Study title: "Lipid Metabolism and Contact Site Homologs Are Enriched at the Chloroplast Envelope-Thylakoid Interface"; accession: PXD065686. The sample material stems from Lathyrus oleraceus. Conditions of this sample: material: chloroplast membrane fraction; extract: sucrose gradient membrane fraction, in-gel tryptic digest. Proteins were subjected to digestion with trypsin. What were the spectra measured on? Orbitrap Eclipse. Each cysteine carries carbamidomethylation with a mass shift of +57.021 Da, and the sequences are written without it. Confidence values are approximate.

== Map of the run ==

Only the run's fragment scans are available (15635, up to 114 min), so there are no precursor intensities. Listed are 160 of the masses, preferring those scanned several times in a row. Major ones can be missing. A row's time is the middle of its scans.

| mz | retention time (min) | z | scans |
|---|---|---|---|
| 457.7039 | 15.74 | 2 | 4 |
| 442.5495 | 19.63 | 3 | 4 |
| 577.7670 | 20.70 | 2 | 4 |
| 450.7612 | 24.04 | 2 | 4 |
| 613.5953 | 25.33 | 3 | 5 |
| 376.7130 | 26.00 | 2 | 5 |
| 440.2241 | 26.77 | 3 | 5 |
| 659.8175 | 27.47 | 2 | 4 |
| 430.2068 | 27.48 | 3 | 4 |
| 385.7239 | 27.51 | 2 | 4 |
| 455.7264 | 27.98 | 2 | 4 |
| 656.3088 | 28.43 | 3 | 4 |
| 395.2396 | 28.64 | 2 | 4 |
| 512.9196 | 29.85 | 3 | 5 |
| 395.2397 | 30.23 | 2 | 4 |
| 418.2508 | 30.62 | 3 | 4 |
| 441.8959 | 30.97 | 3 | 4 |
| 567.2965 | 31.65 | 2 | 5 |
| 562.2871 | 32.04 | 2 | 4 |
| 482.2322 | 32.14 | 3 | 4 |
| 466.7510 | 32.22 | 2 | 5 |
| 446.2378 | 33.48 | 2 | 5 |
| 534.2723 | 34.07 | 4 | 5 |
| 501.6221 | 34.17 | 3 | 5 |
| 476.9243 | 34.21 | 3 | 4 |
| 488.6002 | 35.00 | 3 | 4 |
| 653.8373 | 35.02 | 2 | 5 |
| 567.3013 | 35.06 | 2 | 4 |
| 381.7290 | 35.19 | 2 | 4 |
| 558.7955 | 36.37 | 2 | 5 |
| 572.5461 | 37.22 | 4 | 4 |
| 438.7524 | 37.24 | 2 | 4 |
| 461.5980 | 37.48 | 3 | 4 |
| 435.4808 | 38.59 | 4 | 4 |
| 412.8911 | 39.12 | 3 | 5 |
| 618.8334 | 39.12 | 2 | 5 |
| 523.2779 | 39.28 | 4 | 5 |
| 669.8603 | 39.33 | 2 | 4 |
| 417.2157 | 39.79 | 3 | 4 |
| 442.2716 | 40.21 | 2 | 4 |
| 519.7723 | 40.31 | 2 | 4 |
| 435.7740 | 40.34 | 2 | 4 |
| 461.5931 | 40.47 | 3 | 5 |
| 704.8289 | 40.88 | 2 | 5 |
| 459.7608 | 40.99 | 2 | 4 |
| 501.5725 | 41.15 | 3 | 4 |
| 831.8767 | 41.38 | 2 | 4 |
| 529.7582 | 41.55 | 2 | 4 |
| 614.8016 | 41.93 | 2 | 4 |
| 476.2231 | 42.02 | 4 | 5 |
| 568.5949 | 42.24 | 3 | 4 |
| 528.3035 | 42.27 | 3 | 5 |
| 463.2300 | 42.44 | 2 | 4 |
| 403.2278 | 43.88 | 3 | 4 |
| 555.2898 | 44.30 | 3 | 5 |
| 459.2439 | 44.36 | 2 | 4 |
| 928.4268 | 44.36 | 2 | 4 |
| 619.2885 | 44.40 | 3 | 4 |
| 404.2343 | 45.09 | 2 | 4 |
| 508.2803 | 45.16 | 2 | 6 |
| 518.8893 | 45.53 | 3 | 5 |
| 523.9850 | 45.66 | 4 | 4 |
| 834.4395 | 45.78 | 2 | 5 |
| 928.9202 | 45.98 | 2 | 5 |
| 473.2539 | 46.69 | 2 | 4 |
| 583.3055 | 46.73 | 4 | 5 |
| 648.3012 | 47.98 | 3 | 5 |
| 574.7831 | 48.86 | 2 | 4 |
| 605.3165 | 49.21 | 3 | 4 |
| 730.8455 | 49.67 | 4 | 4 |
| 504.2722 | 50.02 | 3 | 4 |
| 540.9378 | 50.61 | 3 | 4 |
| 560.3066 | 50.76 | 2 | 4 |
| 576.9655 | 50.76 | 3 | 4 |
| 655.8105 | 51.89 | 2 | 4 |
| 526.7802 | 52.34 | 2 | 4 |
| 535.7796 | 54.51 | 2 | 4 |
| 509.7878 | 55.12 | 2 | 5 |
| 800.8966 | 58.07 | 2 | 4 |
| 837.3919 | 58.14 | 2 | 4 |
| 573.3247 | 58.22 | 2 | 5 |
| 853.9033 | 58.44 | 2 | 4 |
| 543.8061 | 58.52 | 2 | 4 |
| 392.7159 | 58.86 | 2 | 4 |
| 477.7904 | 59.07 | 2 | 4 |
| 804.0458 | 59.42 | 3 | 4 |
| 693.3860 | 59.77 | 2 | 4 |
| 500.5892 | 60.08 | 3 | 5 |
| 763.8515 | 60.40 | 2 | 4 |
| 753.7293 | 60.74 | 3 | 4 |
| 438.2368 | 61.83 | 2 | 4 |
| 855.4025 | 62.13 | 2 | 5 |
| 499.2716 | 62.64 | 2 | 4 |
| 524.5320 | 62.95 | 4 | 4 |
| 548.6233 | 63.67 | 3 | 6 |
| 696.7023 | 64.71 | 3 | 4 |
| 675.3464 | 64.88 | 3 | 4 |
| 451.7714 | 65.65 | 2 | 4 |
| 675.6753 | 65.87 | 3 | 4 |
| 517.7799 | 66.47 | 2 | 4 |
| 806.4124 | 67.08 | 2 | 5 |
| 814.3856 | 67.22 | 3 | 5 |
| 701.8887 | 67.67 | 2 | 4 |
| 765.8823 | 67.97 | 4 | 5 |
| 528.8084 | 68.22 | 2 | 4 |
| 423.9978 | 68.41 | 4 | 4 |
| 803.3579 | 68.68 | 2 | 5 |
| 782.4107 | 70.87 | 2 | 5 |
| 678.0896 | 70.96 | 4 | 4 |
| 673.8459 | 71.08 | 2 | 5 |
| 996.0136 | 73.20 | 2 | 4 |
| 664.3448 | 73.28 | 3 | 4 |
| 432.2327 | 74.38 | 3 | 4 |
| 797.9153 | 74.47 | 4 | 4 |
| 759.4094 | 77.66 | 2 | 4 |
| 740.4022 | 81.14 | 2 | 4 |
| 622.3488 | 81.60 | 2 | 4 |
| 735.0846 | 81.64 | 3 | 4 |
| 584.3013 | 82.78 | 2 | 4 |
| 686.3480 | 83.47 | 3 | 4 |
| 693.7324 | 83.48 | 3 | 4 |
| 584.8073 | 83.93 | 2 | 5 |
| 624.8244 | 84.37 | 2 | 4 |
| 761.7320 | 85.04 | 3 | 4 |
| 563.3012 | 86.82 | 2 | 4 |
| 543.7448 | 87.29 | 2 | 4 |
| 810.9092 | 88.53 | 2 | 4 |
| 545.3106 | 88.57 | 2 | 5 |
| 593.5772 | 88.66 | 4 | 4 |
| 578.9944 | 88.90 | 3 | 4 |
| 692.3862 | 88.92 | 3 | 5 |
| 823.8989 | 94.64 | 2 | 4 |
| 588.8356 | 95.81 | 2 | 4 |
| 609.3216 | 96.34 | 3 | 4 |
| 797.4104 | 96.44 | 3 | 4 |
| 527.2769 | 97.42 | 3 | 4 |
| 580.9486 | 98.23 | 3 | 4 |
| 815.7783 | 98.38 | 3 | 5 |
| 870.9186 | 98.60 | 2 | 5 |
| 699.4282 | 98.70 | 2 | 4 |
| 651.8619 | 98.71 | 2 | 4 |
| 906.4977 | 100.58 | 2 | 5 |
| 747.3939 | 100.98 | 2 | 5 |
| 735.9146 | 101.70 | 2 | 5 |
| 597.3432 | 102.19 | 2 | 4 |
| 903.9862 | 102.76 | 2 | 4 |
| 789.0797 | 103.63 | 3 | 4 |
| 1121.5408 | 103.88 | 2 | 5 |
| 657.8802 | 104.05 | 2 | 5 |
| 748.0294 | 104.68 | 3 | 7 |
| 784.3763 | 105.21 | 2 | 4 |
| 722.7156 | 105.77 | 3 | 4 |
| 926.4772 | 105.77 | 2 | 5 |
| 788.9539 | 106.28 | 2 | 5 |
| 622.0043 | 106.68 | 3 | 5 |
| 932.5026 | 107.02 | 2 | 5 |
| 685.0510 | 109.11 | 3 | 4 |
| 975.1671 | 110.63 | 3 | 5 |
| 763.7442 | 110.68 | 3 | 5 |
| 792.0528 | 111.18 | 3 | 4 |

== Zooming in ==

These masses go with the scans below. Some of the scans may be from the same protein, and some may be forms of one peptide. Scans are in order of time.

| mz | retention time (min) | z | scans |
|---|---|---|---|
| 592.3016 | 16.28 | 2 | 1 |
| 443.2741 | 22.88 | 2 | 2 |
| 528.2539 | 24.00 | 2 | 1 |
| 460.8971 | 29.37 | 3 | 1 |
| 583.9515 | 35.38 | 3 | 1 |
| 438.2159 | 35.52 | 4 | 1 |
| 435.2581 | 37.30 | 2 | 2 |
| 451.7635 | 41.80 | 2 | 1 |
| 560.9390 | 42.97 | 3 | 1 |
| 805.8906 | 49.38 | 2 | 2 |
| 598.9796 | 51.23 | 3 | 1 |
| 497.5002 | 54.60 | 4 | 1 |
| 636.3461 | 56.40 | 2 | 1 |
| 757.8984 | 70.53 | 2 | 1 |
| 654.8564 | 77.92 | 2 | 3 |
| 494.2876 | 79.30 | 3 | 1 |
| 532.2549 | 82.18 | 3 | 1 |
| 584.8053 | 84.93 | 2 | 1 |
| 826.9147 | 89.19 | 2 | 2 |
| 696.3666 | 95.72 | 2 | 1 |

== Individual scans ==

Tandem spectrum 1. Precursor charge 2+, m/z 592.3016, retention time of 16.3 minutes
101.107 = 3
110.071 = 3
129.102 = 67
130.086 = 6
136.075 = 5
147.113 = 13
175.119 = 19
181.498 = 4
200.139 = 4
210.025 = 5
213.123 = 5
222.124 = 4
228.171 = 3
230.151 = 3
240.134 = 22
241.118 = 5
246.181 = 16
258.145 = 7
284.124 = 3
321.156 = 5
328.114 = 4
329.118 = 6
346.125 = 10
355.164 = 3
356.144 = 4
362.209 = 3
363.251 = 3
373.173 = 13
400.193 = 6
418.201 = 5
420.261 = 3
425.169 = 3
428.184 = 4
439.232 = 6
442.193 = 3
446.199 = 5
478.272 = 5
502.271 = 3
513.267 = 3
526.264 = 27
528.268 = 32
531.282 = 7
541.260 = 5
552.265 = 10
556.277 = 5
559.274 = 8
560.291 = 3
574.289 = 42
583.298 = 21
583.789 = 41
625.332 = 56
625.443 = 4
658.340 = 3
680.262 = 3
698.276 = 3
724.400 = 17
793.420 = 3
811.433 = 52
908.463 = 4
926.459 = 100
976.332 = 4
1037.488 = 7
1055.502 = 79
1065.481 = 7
Suggested sequence: KEDSVVSTYR (confidence 99%)
Source protein: Pyruvate dehydrogenase E1 component subunit alpha (KIW84_030066, A0A9D4XM73)
Peak identities: a1 = 101.107; imm Y = 136.075; y1 = 175.119; a2 = 230.151; b2-H2O = 240.134; b2-NH3 = 241.118; b2 = 258.145; y2-NH3 = 321.156; b3-H2O = 355.164; b3-NH3 = 356.144; b3 = 373.173; y3 = 439.232; b4-H2O = 442.193; y4 = 526.264; a5 = 531.282; b5-H2O = 541.260; b5 = 559.274; precursor-H2O^2+ = 583.298; precursor-NH3^2+ = 583.789; y5 = 625.332; b6 = 658.340; y6 = 724.400; y7-H2O = 793.420; y7 = 811.433; y8 = 926.459; y9-H2O = 1037.488; y9 = 1055.502

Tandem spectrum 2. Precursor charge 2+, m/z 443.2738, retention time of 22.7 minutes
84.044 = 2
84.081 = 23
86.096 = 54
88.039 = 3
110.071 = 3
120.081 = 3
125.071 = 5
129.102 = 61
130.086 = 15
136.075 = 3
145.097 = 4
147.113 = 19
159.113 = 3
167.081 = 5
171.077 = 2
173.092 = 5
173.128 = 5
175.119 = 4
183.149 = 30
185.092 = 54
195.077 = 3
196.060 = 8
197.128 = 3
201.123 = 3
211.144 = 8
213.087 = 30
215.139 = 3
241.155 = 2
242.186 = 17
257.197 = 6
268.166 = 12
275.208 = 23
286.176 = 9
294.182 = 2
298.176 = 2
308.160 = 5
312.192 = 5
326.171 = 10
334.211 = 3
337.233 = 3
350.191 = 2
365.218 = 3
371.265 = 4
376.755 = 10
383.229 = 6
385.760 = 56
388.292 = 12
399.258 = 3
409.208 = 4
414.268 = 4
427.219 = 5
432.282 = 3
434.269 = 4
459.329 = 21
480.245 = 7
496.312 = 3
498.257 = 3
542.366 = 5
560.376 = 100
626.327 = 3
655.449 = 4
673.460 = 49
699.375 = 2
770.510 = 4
Suggested sequence: DPITALKK (confidence 99%)
Source protein: a variant or close relative of Pyruvate dehydrogenase E1 component subunit alpha (KIW84_030066, A0A9D4XM73)
Peak identities: imm K-NH3 = 84.081; imm L/I = 86.096; a1 = 88.039; y1-H2O = 129.102; y1-NH3 = 130.086; int. TA-CO = 145.097; y1 = 147.113; int. TA = 173.092; int. PI-CO = 183.149; a2 = 185.092; b2-H2O = 195.077; int. IT-H2O = 197.128; int. PI = 211.144; b2 = 213.087; int. IT = 215.139; int. LK = 242.186; y2-H2O = 257.197; int. ITA-H2O = 268.166; y2 = 275.208; int. ITA = 286.176; int. PIT-H2O = 294.182; a3 = 298.176; b3-H2O = 308.160; int. PIT = 312.192; b3 = 326.171; y6^2+ = 337.233; y3-NH3 = 371.265; y7-H2O^2+ = 376.755; int. PITA = 383.229; y7^2+ = 385.760; y3 = 388.292; int. ITAL = 399.258; b4-H2O = 409.208; int. TALK = 414.268; b4 = 427.219; precursor-H2O^2+ = 434.269; y4 = 459.329; b5-H2O = 480.245; int. PITAL = 496.312; b5 = 498.257; y5-H2O = 542.366; y5 = 560.376; y6-H2O = 655.449; y6 = 673.460; y7 = 770.510

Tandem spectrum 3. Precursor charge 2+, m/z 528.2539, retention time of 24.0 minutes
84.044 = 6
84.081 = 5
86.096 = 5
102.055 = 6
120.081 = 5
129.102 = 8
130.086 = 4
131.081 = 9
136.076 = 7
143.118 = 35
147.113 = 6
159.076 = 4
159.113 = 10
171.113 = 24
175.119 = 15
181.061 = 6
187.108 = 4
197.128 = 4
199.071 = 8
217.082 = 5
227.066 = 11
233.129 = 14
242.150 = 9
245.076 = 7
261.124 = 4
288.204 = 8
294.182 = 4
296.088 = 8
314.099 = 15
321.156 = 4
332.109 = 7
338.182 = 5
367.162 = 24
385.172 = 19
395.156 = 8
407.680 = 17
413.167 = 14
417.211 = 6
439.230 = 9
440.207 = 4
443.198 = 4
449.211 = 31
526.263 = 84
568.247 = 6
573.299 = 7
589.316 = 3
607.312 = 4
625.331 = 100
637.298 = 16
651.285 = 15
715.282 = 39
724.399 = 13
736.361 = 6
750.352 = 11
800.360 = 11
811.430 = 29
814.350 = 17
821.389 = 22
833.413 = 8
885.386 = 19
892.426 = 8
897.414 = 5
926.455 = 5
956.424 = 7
Against scan 1, the neutral mass is about 128.10 Da lighter. Shared peaks include scan 1's y1, y3, y4, y5, y6, y7 and y8. Moved by the same mass: that scan's b3 to 245.076 (b2 here).
Suggested sequence: EDSVVSTYR (confidence 99%)
Source protein: Pyruvate dehydrogenase E1 component subunit alpha (KIW84_030066, A0A9D4XM73)
Peak identities: imm E-H2O = 84.044; a1 = 102.055; imm Y = 136.076; int. SV-CO = 159.113; y1 = 175.119; int. SV = 187.108; a2 = 217.082; b2-H2O = 227.066; b2 = 245.076; b3-H2O = 314.099; y2-NH3 = 321.156; b3 = 332.109; y2 = 338.182; b4-H2O = 413.167; y3 = 439.230; y4 = 526.263; y5 = 625.331; y6 = 724.399; y7 = 811.430; y8 = 926.455

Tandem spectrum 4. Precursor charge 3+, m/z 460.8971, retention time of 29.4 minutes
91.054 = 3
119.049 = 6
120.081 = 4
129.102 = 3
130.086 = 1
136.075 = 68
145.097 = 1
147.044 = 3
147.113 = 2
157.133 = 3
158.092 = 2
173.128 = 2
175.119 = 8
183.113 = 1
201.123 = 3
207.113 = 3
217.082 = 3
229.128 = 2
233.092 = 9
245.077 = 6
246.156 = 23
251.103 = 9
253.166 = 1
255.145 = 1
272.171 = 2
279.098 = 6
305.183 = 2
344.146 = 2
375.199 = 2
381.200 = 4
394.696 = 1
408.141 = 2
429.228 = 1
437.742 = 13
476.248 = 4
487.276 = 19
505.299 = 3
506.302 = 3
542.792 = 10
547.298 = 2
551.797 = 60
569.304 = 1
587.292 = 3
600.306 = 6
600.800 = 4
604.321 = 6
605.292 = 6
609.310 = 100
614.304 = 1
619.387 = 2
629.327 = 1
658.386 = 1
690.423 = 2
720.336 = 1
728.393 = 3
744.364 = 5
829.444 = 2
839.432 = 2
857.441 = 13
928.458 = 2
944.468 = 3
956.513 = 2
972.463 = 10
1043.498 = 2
Suggested sequence: YDEVLRETEAR (confidence 99%)
Source protein: Protein RETICULATA, chloroplastic (KIW84_034296, A0A9D4Y2F9)
Peak identities: imm Y = 136.075; y1-NH3 = 158.092; y1 = 175.119; int. DE-CO = 217.082; y2-NH3 = 229.128; int. DE = 245.077; y2 = 246.156; a2 = 251.103; b2 = 279.098; int. DEV = 344.146; y3 = 375.199; y6^2+ = 381.200; b3 = 408.141; y7-NH3^2+ = 429.228; y7^2+ = 437.742; y4 = 476.248; y8^2+ = 487.276; y9-H2O^2+ = 542.792; y9^2+ = 551.797; y10-H2O^2+ = 600.306; y10-NH3^2+ = 600.800; y5 = 605.292; y10^2+ = 609.310; y6-NH3 = 744.364; y7-NH3 = 857.441; y8-NH3 = 956.513

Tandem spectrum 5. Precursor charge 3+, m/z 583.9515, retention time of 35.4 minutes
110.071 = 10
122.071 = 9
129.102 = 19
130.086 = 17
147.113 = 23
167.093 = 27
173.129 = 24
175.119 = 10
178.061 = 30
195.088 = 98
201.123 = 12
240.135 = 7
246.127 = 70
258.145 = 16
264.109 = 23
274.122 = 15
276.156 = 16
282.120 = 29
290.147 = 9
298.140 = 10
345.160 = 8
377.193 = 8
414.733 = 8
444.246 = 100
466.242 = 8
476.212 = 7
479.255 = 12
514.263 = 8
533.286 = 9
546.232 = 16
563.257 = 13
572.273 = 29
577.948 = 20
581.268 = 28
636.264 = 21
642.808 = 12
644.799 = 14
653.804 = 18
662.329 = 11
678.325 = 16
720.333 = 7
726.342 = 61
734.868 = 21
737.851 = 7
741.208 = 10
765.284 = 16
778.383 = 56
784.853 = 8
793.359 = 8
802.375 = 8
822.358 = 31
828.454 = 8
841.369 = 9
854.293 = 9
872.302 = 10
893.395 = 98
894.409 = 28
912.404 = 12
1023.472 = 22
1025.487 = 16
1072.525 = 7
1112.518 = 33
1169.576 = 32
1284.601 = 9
Suggested sequence: GHSLADPDELRDPAEK (confidence 99%)
Source protein: Pyruvate dehydrogenase E1 component subunit alpha (KIW84_030066, A0A9D4XM73)
Peak identities: imm H = 110.071; y1-H2O = 129.102; y1-NH3 = 130.086; y1 = 147.113; a2 = 167.093; int. SL-CO = 173.129; b2 = 195.088; int. SL = 201.123; y2-H2O = 258.145; b3-H2O = 264.109; y2 = 276.156; b3 = 282.120; int. PAE = 298.140; b4-H2O = 377.193; y7^2+ = 414.733; y4 = 444.246; b5 = 466.242; y8^2+ = 479.255; int. DELR = 514.263; b6-H2O = 563.257; precursor-H2O^3+ = 577.948; b6 = 581.268; y11^2+ = 642.808; b12-H2O^2+ = 644.799; b12^2+ = 653.804; b7 = 678.325; int. PDELRD = 726.342; y13^2+ = 734.868; b14^2+ = 737.851; y14^2+ = 778.383; b15^2+ = 802.375; y7 = 828.454; y9 = 1072.525; y10 = 1169.576; y11 = 1284.601

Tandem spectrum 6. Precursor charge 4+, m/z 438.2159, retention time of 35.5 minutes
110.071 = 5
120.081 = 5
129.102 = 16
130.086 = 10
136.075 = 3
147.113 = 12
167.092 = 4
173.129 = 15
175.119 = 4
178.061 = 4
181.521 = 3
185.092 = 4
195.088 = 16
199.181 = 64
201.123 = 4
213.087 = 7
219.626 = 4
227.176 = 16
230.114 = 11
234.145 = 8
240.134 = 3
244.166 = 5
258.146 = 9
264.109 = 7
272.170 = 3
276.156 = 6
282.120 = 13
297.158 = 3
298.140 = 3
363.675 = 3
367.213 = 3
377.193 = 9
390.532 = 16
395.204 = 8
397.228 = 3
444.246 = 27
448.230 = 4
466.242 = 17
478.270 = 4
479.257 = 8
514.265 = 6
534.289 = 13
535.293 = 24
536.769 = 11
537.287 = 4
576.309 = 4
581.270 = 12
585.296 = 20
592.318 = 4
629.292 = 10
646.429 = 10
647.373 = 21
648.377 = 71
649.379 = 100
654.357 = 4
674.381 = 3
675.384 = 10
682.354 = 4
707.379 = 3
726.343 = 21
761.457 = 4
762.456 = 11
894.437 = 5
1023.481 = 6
The same neutral mass as scan 5, at another charge and at about the same time. The peaks in common include scan 5's b2, b3, b5, b6, y1, y2, y4 and y8^2+.
Suggested sequence: GHSLADPDELRDPAEK (confidence 99%)
Source protein: Pyruvate dehydrogenase E1 component subunit alpha (KIW84_030066, A0A9D4XM73)
Peak identities: imm H = 110.071; y1-H2O = 129.102; y1-NH3 = 130.086; y1 = 147.113; a2 = 167.092; b2 = 195.088; y2-H2O = 258.146; b3-H2O = 264.109; y2 = 276.156; b3 = 282.120; int. PAE = 298.140; a4 = 367.213; b4-H2O = 377.193; y10^3+ = 390.532; b4 = 395.204; y4 = 444.246; b5-H2O = 448.230; b5 = 466.242; y8^2+ = 479.257; int. DELR = 514.265; y9^2+ = 536.769; b6 = 581.270; y10^2+ = 585.296; int. PDELRD = 726.343

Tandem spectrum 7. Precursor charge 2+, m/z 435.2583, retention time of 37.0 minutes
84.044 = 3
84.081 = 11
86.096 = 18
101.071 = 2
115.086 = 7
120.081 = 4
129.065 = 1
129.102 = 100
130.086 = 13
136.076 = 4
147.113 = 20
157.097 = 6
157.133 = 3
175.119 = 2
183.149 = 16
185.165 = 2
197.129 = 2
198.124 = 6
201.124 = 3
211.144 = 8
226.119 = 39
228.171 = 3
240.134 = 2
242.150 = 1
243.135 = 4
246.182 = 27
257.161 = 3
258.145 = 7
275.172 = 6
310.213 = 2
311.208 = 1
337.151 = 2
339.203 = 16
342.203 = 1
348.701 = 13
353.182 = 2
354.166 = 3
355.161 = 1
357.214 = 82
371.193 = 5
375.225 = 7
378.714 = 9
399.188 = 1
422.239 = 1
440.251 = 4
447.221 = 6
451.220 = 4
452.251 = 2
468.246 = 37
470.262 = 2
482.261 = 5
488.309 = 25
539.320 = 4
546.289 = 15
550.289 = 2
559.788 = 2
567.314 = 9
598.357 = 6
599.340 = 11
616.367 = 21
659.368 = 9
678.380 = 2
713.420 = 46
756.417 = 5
Suggested sequence: LPIVGDQK (confidence 95%)
Source protein: Rieske domain-containing protein (KIW84_074573, A0A9D4VT61)
Peak identities: imm Q-NH3 = 84.044; imm K-NH3 = 84.081; imm L/I = 86.096; imm Q = 101.071; y1-H2O = 129.102; y1-NH3 = 130.086; y1 = 147.113; a2 = 183.149; b2 = 211.144; y2-H2O = 257.161; y2-NH3 = 258.145; y2 = 275.172; y7^2+ = 378.714; y4 = 447.221; y5 = 546.289; y6 = 659.368; y7 = 756.417
Apparently also in the isolation window: GVPQIEVK (2+), giving b2 = 157.097; y2 = 246.182; y3 = 375.225; y4 = 488.309; y5 = 616.367; y6 = 713.420

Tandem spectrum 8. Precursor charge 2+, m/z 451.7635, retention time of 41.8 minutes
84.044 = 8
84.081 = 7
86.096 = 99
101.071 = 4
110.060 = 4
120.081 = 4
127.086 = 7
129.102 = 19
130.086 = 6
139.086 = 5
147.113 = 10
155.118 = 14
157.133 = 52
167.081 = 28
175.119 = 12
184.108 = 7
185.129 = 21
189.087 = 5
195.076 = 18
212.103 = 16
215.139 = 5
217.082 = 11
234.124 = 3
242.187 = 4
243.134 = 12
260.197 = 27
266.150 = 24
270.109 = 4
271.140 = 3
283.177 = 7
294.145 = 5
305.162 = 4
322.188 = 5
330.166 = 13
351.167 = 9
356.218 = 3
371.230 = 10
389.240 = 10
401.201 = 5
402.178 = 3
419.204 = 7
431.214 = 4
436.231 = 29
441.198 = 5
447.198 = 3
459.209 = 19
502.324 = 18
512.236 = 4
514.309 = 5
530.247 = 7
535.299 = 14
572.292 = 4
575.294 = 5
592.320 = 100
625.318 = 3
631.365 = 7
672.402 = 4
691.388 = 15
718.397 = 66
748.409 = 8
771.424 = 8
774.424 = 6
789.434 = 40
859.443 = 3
Suggested sequence: LASELELK (confidence 99%)
Source protein: Pyruvate dehydrogenase E1 component subunit alpha (KIW84_030066, A0A9D4XM73)
Peak identities: imm E-H2O = 84.044; imm K-NH3 = 84.081; imm L/I = 86.096; y1-H2O = 129.102; y1-NH3 = 130.086; y1 = 147.113; a2 = 157.133; b2 = 185.129; int. SE-CO = 189.087; int. EL-CO = 215.139; int. SE = 217.082; y2-H2O = 242.187; int. EL = 243.134; y2 = 260.197; int. SEL = 330.166; int. LEL = 356.218; y3-H2O = 371.230; y3 = 389.240; b4 = 401.201; int. SELE = 459.209; y4 = 502.324; b6-H2O = 625.318; y5 = 631.365; y6 = 718.397; y7-H2O = 771.424; y7 = 789.434

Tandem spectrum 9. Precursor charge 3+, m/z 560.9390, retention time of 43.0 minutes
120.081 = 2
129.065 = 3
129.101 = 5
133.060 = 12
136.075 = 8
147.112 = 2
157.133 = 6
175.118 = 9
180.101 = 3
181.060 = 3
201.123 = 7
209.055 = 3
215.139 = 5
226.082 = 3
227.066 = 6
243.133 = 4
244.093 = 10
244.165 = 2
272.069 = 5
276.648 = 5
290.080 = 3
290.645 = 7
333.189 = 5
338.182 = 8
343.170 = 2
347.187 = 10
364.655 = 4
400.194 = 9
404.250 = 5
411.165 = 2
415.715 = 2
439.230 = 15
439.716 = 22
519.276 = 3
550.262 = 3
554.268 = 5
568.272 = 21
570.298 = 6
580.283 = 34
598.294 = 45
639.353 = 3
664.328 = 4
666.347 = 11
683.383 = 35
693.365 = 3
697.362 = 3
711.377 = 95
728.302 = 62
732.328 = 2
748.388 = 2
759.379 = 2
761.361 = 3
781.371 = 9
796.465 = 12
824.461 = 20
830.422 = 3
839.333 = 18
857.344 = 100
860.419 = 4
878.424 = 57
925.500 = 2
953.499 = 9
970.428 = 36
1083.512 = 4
Suggested sequence: RGEGPTLIECETYR (confidence 99%)
Source protein: Pyruvate dehydrogenase E1 component subunit alpha (KIW84_030066, A0A9D4XM73)
Peak identities: imm Y = 136.075; y1 = 175.118; int. TL = 215.139; int. GEG-H2O = 226.082; int. IE = 243.133; int. GEG = 244.093; int. EC-H2O = 272.069; int. EC = 290.080; b6-H2O^2+ = 290.645; y2 = 338.182; b3 = 343.170; b7-H2O^2+ = 347.187; y5^2+ = 364.655; b4 = 400.194; y3 = 439.230; y4-H2O = 550.262; y4 = 568.272; a6 = 570.298; b6-H2O = 580.283; b6 = 598.294; a7 = 683.383; b7-H2O = 693.365; b7 = 711.377; y5 = 728.302; a8 = 796.465; b8 = 824.461; y6-H2O = 839.333; y6 = 857.344; b9 = 953.499; y7 = 970.428; y8 = 1083.512

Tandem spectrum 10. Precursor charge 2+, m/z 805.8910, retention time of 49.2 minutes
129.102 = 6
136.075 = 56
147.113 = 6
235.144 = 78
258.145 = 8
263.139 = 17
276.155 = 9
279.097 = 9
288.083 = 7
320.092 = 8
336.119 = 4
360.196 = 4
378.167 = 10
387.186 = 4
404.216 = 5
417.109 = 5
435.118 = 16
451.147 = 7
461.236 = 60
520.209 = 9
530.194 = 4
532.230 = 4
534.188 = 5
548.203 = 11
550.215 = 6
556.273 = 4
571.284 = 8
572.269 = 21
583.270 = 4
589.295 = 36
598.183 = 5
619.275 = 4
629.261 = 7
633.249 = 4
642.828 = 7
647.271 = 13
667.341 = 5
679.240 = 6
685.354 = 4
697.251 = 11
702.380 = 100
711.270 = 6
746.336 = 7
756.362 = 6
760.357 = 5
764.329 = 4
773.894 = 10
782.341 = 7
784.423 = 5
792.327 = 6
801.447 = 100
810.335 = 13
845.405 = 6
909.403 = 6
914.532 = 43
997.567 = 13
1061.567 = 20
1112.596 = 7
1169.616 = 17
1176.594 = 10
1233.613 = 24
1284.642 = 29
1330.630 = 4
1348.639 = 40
Suggested sequence: VYDGDM[Oxidation]IVLQGQEK (confidence 99%)
Source protein: Rieske domain-containing protein (KIW84_074573, A0A9D4VT61)
Peak identities: y1-H2O = 129.102; imm Y = 136.075; y1 = 147.113; a2 = 235.144; y2-H2O = 258.145; b2 = 263.139; y2 = 276.155; int. YD = 279.097; int. DGD = 288.083; int. GDM[Oxidation] = 320.092; int. YDG = 336.119; int. M[Oxidation]IV = 360.196; b3 = 378.167; y3-NH3 = 387.186; y3 = 404.216; int. DGDM[Oxidation] = 435.118; int. YDGD = 451.147; y4 = 461.236; b5 = 550.215; y5-H2O = 571.284; y5-NH3 = 572.269; y5 = 589.295; b6-CH4SO = 633.249; b6-H2O = 679.240; y6-NH3 = 685.354; b6 = 697.251; y6 = 702.380; b7-CH4SO = 746.336; y13^2+ = 756.362; precursor-CH4SO^2+ = 773.894; a7 = 782.341; y7-NH3 = 784.423; b7-H2O = 792.327; y7 = 801.447; b7 = 810.335; b8-CH4SO = 845.405; b8 = 909.403; y8 = 914.532; y9-CH4SO = 997.567; y9 = 1061.567; y10-CH4SO = 1112.596; y11-CH4SO = 1169.616; y10 = 1176.594; y11 = 1233.613; y12-CH4SO = 1284.642; y12-H2O = 1330.630; y12 = 1348.639

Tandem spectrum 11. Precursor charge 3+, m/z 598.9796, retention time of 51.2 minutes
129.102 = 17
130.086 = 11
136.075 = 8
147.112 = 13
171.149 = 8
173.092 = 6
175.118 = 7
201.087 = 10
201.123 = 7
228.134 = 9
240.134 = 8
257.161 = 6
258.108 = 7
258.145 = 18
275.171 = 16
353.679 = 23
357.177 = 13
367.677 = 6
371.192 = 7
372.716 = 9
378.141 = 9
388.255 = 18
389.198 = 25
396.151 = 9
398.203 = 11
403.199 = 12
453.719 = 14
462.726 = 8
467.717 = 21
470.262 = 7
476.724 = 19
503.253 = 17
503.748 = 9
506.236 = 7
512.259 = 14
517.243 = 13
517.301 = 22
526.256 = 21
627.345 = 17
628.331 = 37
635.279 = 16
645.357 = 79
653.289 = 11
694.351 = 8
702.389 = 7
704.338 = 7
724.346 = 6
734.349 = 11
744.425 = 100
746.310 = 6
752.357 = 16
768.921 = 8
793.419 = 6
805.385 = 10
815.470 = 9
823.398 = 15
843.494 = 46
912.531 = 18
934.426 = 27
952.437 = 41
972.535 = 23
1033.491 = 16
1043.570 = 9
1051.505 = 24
Suggested sequence: EEHKEVAEVVQELQK (confidence 99%)
Source protein: Plastid-lipid-associated protein 8 (KIW84_060874, A0A9D4W436)
Peak identities: y1-H2O = 129.102; y1-NH3 = 130.086; y1 = 147.112; int. AE-CO = 173.092; int. AE = 201.087; int. VQ = 228.134; y2-H2O = 257.161; int. QE = 258.108; y2-NH3 = 258.145; y2 = 275.171; int. VQE = 357.177; b6-H2O^2+ = 367.677; int. QEL = 371.192; y6^2+ = 372.716; b3-H2O = 378.141; y3 = 388.255; b3 = 396.151; b7-H2O^2+ = 403.199; b8-H2O^2+ = 467.717; int. VQEL = 470.262; b8^2+ = 476.724; b4-H2O = 506.236; y4 = 517.301; b9^2+ = 526.256; y5-H2O = 627.345; y5-NH3 = 628.331; b5-H2O = 635.279; y5 = 645.357; b5 = 653.289; b12^2+ = 704.338; b6-H2O = 734.349; y6 = 744.425; b6 = 752.357; y13^2+ = 768.921; b7-H2O = 805.385; b7 = 823.398; y7 = 843.494; b8-H2O = 934.426; b8 = 952.437; y8 = 972.535; b9-H2O = 1033.491; y9 = 1043.570; b9 = 1051.505

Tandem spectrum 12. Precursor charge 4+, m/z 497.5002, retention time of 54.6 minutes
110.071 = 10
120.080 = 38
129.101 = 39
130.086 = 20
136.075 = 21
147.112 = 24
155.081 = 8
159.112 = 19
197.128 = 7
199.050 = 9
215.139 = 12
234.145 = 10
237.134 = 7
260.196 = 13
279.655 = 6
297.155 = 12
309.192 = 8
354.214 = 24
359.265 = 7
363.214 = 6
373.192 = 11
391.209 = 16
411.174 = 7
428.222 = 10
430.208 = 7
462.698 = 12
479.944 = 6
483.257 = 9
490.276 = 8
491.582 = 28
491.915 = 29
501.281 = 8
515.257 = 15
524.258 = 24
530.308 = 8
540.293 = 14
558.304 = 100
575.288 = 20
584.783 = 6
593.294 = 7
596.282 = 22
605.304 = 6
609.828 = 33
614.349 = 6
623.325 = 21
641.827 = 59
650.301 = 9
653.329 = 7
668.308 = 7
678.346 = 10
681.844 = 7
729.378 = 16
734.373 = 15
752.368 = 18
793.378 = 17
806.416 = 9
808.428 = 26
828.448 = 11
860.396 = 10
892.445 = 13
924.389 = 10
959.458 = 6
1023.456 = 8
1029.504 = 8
Suggested sequence: KGPAFGM[Oxidation]PGVHVDGM[Oxidation]DVLK (confidence 99%)
Source protein: Pyruvate dehydrogenase E1 component subunit alpha (KIW84_030066, A0A9D4XM73)
Peak identities: imm H = 110.071; imm F = 120.080; y1-H2O = 129.101; y1-NH3 = 130.086; y1 = 147.112; int. GP = 155.081; int. VH = 237.134; y2 = 260.196; b6^2+ = 279.655; b4 = 354.214; y3 = 359.265; int. PGVH = 391.209; y12^3+ = 428.222; b9^2+ = 430.208; y9-CH4SO^2+ = 483.257; int. PGVHV = 490.276; b5 = 501.281; y9^2+ = 515.257; a6 = 530.308; b6-H2O = 540.293; b6 = 558.304; y11-NH3^2+ = 584.783; y11^2+ = 593.294; int. PGVHVD = 605.304; y12-CH4SO^2+ = 609.828; y6-CH4SO = 614.349; y12^2+ = 641.827; y6 = 678.346; y7-CH4SO = 729.378; y7 = 793.378; y8-CH4SO = 828.448; y8 = 892.445; y9 = 1029.504

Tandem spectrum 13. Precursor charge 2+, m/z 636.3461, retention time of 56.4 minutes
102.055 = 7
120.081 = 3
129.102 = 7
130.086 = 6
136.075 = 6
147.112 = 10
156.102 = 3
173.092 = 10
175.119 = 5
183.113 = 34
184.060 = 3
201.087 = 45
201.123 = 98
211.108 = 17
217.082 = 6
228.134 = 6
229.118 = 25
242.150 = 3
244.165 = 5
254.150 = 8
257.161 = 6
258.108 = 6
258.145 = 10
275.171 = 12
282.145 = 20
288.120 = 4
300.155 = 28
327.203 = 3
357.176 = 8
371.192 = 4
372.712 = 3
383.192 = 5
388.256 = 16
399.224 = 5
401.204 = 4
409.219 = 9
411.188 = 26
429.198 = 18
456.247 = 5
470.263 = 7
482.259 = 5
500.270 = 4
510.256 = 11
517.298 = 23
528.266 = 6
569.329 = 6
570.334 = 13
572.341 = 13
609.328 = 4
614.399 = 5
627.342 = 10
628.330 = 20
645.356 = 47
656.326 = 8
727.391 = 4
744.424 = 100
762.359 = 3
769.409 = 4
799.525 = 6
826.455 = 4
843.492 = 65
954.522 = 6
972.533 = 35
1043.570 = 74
Compared with scan 11, the neutral mass is about 523.24 Da lighter. The peaks in common include that scan's y3, y4, y5, y6, y6^2+, y7, y8 and y9. Shifted by that mass: that scan's b6 to 229.118 (b2 here), b7 to 300.155 (b3 here), b8 to 429.198 (b4 here), b9 to 528.266 (b5 here).
Suggested sequence: EVAEVVQELQK (confidence 99%)
Source protein: Plastid-lipid-associated protein 8 (KIW84_060874, A0A9D4W436)
Peak identities: a1 = 102.055; y1-H2O = 129.102; y1-NH3 = 130.086; y1 = 147.112; int. AE-CO = 173.092; int. AE = 201.087; a2 = 201.123; b2-H2O = 211.108; int. VQ = 228.134; b2 = 229.118; int. LQ = 242.150; y2-H2O = 257.161; int. QE = 258.108; y2-NH3 = 258.145; y2 = 275.171; b3-H2O = 282.145; b3 = 300.155; int. VVQ = 327.203; int. VQE = 357.176; int. QEL = 371.192; y6^2+ = 372.712; y3 = 388.256; int. VAEV = 399.224; a4 = 401.204; b4-H2O = 411.188; b4 = 429.198; int. EVVQ = 456.247; int. VQEL = 470.263; y4-NH3 = 500.270; b5-H2O = 510.256; y4 = 517.298; b5 = 528.266; b6-H2O = 609.328; y5-NH3 = 628.330; y5 = 645.356; y6 = 744.424; y7 = 843.492; y8-H2O = 954.522; y8 = 972.533; y9 = 1043.570

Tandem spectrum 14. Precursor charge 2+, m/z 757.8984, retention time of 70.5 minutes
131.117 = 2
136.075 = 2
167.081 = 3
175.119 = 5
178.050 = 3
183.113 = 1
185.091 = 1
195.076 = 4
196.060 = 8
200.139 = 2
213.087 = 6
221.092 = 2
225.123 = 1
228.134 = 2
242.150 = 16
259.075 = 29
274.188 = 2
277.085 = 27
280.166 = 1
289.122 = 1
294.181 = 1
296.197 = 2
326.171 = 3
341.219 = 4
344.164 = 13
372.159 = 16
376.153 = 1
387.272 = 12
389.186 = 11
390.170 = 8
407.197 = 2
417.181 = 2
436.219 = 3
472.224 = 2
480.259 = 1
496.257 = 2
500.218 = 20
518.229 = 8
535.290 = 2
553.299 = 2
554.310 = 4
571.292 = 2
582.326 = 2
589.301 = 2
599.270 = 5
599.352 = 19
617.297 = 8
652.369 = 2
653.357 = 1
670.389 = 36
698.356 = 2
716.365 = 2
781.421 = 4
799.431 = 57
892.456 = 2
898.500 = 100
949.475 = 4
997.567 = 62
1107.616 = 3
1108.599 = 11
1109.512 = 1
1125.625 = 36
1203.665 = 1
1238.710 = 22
Suggested sequence: EM[Oxidation]IQVVEAPDIVR (confidence 99%)
Source protein: Plastid-lipid-associated protein 8 (KIW84_060874, A0A9D4W436)
Peak identities: y1 = 175.119; int. QV-CO = 200.139; b2-CH4SO = 213.087; int. QV = 228.134; int. IQ = 242.150; b2-H2O = 259.075; y2 = 274.188; b2 = 277.085; b3-CH4SO = 326.171; int. IQV = 341.219; b3-H2O = 372.159; y3 = 387.272; int. M[Oxidation]IQ = 389.186; b3 = 390.170; b4-H2O = 500.218; b4 = 518.229; b5-CH4SO = 553.299; y10-H2O^2+ = 554.310; y5-NH3 = 582.326; a5 = 589.301; y5 = 599.352; b5 = 617.297; b6-CH4SO = 652.369; y6-NH3 = 653.357; y6 = 670.389; b6-H2O = 698.356; b6 = 716.365; y7-H2O = 781.421; y7 = 799.431; y8 = 898.500; y9 = 997.567; y10-H2O = 1107.616; y10-NH3 = 1108.599; y10 = 1125.625; y11 = 1238.710

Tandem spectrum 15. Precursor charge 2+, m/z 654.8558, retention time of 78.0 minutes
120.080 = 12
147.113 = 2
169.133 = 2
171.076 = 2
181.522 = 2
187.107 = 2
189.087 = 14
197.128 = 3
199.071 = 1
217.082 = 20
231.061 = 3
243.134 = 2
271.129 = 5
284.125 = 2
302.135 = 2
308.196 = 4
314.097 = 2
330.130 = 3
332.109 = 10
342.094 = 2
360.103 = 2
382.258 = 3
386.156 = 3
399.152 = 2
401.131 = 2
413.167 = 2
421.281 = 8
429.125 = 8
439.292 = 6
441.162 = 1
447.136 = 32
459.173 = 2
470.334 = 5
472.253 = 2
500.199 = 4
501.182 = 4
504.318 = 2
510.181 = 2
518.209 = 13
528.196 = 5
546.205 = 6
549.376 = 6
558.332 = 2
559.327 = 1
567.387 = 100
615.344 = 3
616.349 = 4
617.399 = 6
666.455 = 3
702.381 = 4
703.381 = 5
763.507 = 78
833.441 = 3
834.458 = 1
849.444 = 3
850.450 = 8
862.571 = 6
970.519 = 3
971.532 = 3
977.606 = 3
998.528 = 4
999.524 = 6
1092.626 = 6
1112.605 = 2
Suggested sequence: SEDDVPVPPLLK (confidence 99%)
Source protein: Protein RETICULATA, chloroplastic (KIW84_034296, A0A9D4Y2F9)
Peak identities: y1 = 147.113; int. VP-CO = 169.133; a2 = 189.087; int. VP = 197.128; b2-H2O = 199.071; b2 = 217.082; int. DD = 231.061; int. PPL = 308.196; b3-H2O = 314.097; int. DDV = 330.130; b3 = 332.109; int. EDD-H2O = 342.094; int. EDD = 360.103; y7^2+ = 382.258; int. PPLL = 421.281; b4-H2O = 429.125; b4 = 447.136; int. EDDV = 459.173; y4 = 470.334; int. PVPPL = 504.318; a5 = 518.209; b5-H2O = 528.196; b5 = 546.205; y5 = 567.387; int. PVPPLL = 617.399; y6 = 666.455; y7 = 763.507; y8 = 862.571; y9 = 977.606; y10 = 1092.626

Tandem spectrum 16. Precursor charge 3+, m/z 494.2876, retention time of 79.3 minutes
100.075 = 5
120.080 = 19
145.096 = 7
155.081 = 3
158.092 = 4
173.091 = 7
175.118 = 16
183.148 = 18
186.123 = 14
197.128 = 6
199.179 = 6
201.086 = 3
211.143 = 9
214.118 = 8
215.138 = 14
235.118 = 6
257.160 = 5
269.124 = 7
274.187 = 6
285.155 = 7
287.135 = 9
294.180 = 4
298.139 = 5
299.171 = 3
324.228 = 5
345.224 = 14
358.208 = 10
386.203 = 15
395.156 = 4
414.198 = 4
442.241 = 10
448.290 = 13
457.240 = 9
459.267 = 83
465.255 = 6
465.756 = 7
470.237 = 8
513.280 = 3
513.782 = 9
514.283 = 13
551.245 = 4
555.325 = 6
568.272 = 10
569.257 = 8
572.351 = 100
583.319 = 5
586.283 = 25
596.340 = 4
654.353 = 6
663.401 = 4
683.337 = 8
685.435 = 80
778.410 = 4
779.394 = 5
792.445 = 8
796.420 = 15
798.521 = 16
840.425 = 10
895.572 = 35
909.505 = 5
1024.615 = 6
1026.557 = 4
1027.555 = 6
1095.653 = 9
Suggested sequence: ATNVAEPLLLNAVR (confidence 99%)
Source protein: Uroporphyrinogen decarboxylase (KIW84_053866, A0A9D4WWA2)
Peak identities: a2 = 145.096; b2-H2O = 155.081; y1-NH3 = 158.092; b2 = 173.091; y1 = 175.118; int. PL-CO = 183.148; int. NV-CO = 186.123; int. AE = 201.086; int. PL = 211.143; int. NV = 214.118; y2-NH3 = 257.160; b3-H2O = 269.124; y2 = 274.187; int. NVA = 285.155; b3 = 287.135; int. AEP = 298.139; int. LNA = 299.171; int. PLL = 324.228; y3 = 345.224; a4 = 358.208; b4 = 386.203; int. NVAE = 414.198; y4-NH3 = 442.241; y8^2+ = 448.290; b5 = 457.240; y4 = 459.267; y5-NH3 = 555.325; b6-H2O = 568.272; b6-NH3 = 569.257; y5 = 572.351; b6 = 586.283; b7 = 683.337; y6 = 685.435; b8-H2O = 778.410; b8-NH3 = 779.394; b8 = 796.420; y7 = 798.521; y8 = 895.572; b9 = 909.505; y9 = 1024.615; y10 = 1095.653

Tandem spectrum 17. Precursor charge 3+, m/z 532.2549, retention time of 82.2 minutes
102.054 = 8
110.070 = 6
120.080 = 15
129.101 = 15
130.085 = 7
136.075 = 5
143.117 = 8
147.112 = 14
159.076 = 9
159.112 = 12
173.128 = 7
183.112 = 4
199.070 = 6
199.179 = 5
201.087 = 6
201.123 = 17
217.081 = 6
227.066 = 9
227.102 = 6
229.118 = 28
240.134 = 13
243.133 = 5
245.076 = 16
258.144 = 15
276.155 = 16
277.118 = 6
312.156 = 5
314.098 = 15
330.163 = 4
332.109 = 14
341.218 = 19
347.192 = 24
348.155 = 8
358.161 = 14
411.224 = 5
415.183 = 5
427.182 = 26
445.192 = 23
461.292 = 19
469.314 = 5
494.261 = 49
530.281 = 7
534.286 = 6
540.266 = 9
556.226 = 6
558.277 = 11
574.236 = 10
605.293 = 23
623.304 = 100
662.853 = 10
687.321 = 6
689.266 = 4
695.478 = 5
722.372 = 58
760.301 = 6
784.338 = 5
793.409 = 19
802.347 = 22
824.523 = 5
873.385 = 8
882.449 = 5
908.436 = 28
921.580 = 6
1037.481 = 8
Suggested sequence: IDESLEDAVEFAEK (confidence 99%)
Source protein: a variant or close relative of Pyruvate dehydrogenase E1 component subunit alpha (KIW84_030066, A0A9D4XM73)
Peak identities: imm E = 102.054; imm F = 120.080; y1-H2O = 129.101; y1-NH3 = 130.085; y1 = 147.112; int. ES-H2O = 199.070; int. AE = 201.087; a2 = 201.123; int. ES = 217.081; int. DE-H2O = 227.066; b2 = 229.118; int. LE = 243.133; int. DE = 245.076; y2-H2O = 258.144; y2 = 276.155; int. EF = 277.118; y5^2+ = 312.156; int. DES-H2O = 314.098; a3 = 330.163; int. DES = 332.109; y3 = 347.192; int. EFA = 348.155; b3 = 358.161; int. EDAV = 415.183; b4-H2O = 427.182; b4 = 445.192; y4 = 494.261; a5 = 530.281; b5-H2O = 540.266; b5 = 558.277; y5-H2O = 605.293; y5 = 623.304; b6 = 687.321; y6 = 722.372; b7-H2O = 784.338; y7 = 793.409; b7 = 802.347; b8 = 873.385; y8 = 908.436; y9 = 1037.481

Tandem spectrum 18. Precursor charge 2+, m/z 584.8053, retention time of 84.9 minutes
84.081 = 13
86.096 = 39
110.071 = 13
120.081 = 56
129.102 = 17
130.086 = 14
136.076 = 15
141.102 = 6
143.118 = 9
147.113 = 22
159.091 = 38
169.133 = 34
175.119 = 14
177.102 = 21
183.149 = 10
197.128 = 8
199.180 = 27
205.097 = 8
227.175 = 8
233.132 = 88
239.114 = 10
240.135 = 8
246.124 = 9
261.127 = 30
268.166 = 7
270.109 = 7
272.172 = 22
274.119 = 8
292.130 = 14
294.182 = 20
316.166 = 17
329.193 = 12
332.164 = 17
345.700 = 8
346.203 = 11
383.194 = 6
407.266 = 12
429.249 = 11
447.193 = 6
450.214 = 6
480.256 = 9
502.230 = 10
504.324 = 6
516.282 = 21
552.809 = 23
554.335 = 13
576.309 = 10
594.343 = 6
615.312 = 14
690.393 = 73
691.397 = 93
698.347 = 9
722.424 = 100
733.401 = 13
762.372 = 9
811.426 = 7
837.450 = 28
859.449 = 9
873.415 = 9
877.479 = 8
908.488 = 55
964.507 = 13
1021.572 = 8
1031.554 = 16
Suggested sequence: M[Oxidation]LADPAFLFK (confidence 99%)
Source protein: Protein RETICULATA, chloroplastic (KIW84_034296, A0A9D4Y2F9)
Peak identities: imm K-NH3 = 84.081; imm L/I = 86.096; imm F = 120.081; y1-H2O = 129.102; y1-NH3 = 130.086; y1 = 147.113; b2-CH4SO = 197.128; a2 = 233.132; b2 = 261.127; b3-CH4SO = 268.166; y2 = 294.182; int. PAF = 316.166; b3 = 332.164; b4-CH4SO = 383.194; y3 = 407.266; int. PAFL = 429.249; b4 = 447.193; precursor-CH4SO^2+ = 552.809; y4 = 554.335; b7-CH4SO = 698.347; y6 = 722.424; y7 = 837.450; y8 = 908.488; y9 = 1021.572

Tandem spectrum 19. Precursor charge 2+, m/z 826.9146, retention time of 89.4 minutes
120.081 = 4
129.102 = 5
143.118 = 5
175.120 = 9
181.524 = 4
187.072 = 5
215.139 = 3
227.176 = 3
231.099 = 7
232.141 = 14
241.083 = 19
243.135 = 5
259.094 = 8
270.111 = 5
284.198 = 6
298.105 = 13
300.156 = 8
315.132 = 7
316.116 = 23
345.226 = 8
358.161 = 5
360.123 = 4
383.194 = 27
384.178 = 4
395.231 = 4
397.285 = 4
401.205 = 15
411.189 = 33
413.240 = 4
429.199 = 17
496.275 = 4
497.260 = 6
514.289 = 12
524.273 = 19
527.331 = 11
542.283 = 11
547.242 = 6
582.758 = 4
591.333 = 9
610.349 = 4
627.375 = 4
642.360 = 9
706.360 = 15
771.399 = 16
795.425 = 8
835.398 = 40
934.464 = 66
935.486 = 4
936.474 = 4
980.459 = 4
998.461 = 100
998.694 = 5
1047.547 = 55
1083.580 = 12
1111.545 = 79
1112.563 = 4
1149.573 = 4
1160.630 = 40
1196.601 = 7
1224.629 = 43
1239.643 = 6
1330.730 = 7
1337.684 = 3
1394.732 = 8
Suggested sequence: EEGLLLYEDM[Oxidation]VLGR (confidence 99%)
Source protein: a variant or close relative of Pyruvate dehydrogenase E1 component subunit alpha (KIW84_030066, A0A9D4XM73)
Peak identities: y1 = 175.120; int. EG = 187.072; int. LL = 227.176; a2 = 231.099; y2 = 232.141; b2-H2O = 241.083; b2 = 259.094; int. GLL = 284.198; b3-H2O = 298.105; int. EGL = 300.156; b3 = 316.116; y3 = 345.226; int. GLLL = 397.285; a4 = 401.205; b4-H2O = 411.189; int. EGLL = 413.240; b4 = 429.199; a5 = 514.289; b5-H2O = 524.273; y5-CH4SO = 527.331; b5 = 542.283; y5 = 591.333; y6-CH4SO = 642.360; y6 = 706.360; y7-CH4SO = 771.399; y7 = 835.398; y8-CH4SO = 934.464; y8-H2O = 980.459; y8 = 998.461; y9-CH4SO = 1047.547; y9 = 1111.545; y10-CH4SO = 1160.630; y10 = 1224.629; y12 = 1394.732

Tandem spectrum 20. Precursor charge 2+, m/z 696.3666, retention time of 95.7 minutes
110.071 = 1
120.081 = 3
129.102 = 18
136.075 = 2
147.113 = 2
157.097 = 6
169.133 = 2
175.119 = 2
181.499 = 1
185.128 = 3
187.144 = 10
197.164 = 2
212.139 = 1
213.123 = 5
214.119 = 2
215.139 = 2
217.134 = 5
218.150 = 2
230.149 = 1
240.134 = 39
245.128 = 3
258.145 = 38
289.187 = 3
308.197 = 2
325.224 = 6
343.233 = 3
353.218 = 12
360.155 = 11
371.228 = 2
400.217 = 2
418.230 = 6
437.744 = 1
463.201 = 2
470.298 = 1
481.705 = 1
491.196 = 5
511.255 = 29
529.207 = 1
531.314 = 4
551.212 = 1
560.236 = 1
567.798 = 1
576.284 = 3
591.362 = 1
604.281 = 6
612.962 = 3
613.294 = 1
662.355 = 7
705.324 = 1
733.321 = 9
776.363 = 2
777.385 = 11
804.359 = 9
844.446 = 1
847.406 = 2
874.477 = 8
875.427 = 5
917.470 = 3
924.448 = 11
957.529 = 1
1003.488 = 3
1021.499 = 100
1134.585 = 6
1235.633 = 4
Suggested sequence: GVTLPFDMLEAAK (confidence 99%)
Source protein: Protein RETICULATA, chloroplastic (KIW84_034296, A0A9D4Y2F9)
Peak identities: imm F = 120.081; a2 = 129.102; y1 = 147.113; b2 = 157.097; int. TL-CO = 187.144; int. TL = 215.139; int. PF-CO = 217.134; y2 = 218.150; a3 = 230.149; b3-H2O = 240.134; int. PF = 245.128; b3 = 258.145; y3 = 289.187; a4 = 343.233; b4-H2O = 353.218; int. PFD = 360.155; b4 = 371.228; y4-H2O = 400.217; y4 = 418.230; int. PFDM = 491.196; y9^2+ = 511.255; y5 = 531.314; y10^2+ = 567.798; int. PFDML = 604.281; y6 = 662.355; int. PFDMLE = 733.321; y7 = 777.385; y8 = 924.448; y9-H2O = 1003.488; y9 = 1021.499; y10 = 1134.585; y11 = 1235.633

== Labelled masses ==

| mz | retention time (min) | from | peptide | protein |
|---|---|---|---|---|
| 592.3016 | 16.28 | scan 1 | KEDSVVSTYR | Pyruvate dehydrogenase E1 component subunit alpha (A0A9D4XM73) |
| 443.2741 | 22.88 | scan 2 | DPITALKK | a variant or close relative of Pyruvate dehydrogenase E1 component subunit alpha (A0A9D4XM73) |
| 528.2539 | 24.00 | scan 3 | EDSVVSTYR | Pyruvate dehydrogenase E1 component subunit alpha (A0A9D4XM73) |
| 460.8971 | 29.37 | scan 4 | YDEVLRETEAR | Protein RETICULATA, chloroplastic (A0A9D4Y2F9) |
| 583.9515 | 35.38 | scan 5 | GHSLADPDELRDPAEK | Pyruvate dehydrogenase E1 component subunit alpha (A0A9D4XM73) |
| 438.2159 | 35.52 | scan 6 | GHSLADPDELRDPAEK | Pyruvate dehydrogenase E1 component subunit alpha (A0A9D4XM73) |
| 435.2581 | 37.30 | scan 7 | LPIVGDQK | Rieske domain-containing protein (A0A9D4VT61) |
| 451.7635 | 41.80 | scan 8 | LASELELK | Pyruvate dehydrogenase E1 component subunit alpha (A0A9D4XM73) |
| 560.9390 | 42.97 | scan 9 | RGEGPTLIECETYR | Pyruvate dehydrogenase E1 component subunit alpha (A0A9D4XM73) |
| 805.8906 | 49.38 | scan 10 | VYDGDM[Oxidation]IVLQGQEK | Rieske domain-containing protein (A0A9D4VT61) |
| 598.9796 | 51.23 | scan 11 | EEHKEVAEVVQELQK | Plastid-lipid-associated protein 8 (A0A9D4W436) |
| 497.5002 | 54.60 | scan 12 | KGPAFGM[Oxidation]PGVHVDGM[Oxidation]DVLK | Pyruvate dehydrogenase E1 component subunit alpha (A0A9D4XM73) |
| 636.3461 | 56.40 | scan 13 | EVAEVVQELQK | Plastid-lipid-associated protein 8 (A0A9D4W436) |
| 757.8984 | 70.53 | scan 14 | EM[Oxidation]IQVVEAPDIVR | Plastid-lipid-associated protein 8 (A0A9D4W436) |
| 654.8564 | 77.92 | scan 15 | SEDDVPVPPLLK | Protein RETICULATA, chloroplastic (A0A9D4Y2F9) |
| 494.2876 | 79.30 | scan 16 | ATNVAEPLLLNAVR | Uroporphyrinogen decarboxylase (A0A9D4WWA2) |
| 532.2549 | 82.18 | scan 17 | IDESLEDAVEFAEK | a variant or close relative of Pyruvate dehydrogenase E1 component subunit alpha (A0A9D4XM73) |
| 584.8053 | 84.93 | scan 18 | M[Oxidation]LADPAFLFK | Protein RETICULATA, chloroplastic (A0A9D4Y2F9) |
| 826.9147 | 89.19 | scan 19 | EEGLLLYEDM[Oxidation]VLGR | a variant or close relative of Pyruvate dehydrogenase E1 component subunit alpha (A0A9D4XM73) |
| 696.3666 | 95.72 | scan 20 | GVTLPFDMLEAAK | Protein RETICULATA, chloroplastic (A0A9D4Y2F9) |

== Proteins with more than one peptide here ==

- Scans 1, 2, 3, 5, 6, 8, 9, 12, 17 and 19: 9 peptides of Pyruvate dehydrogenase E1 component subunit alpha (KIW84_030066, A0A9D4XM73) or of its close relatives.
- Scans 4, 15, 18 and 20: 4 peptides of Protein RETICULATA, chloroplastic (KIW84_034296, A0A9D4Y2F9). These scans cover residues 166-189, 225-234 and 367-378 of its 447 residues.
- Scans 7 and 10: 2 peptides of Rieske domain-containing protein (KIW84_074573, A0A9D4VT61). These scans cover residues 317-324 and 377-390 of its 538 residues.
- Scans 11, 13 and 14: 3 peptides of Plastid-lipid-associated protein 8 (KIW84_060874, A0A9D4W436). These scans cover residues 79-93 and 137-149 of its 229 residues.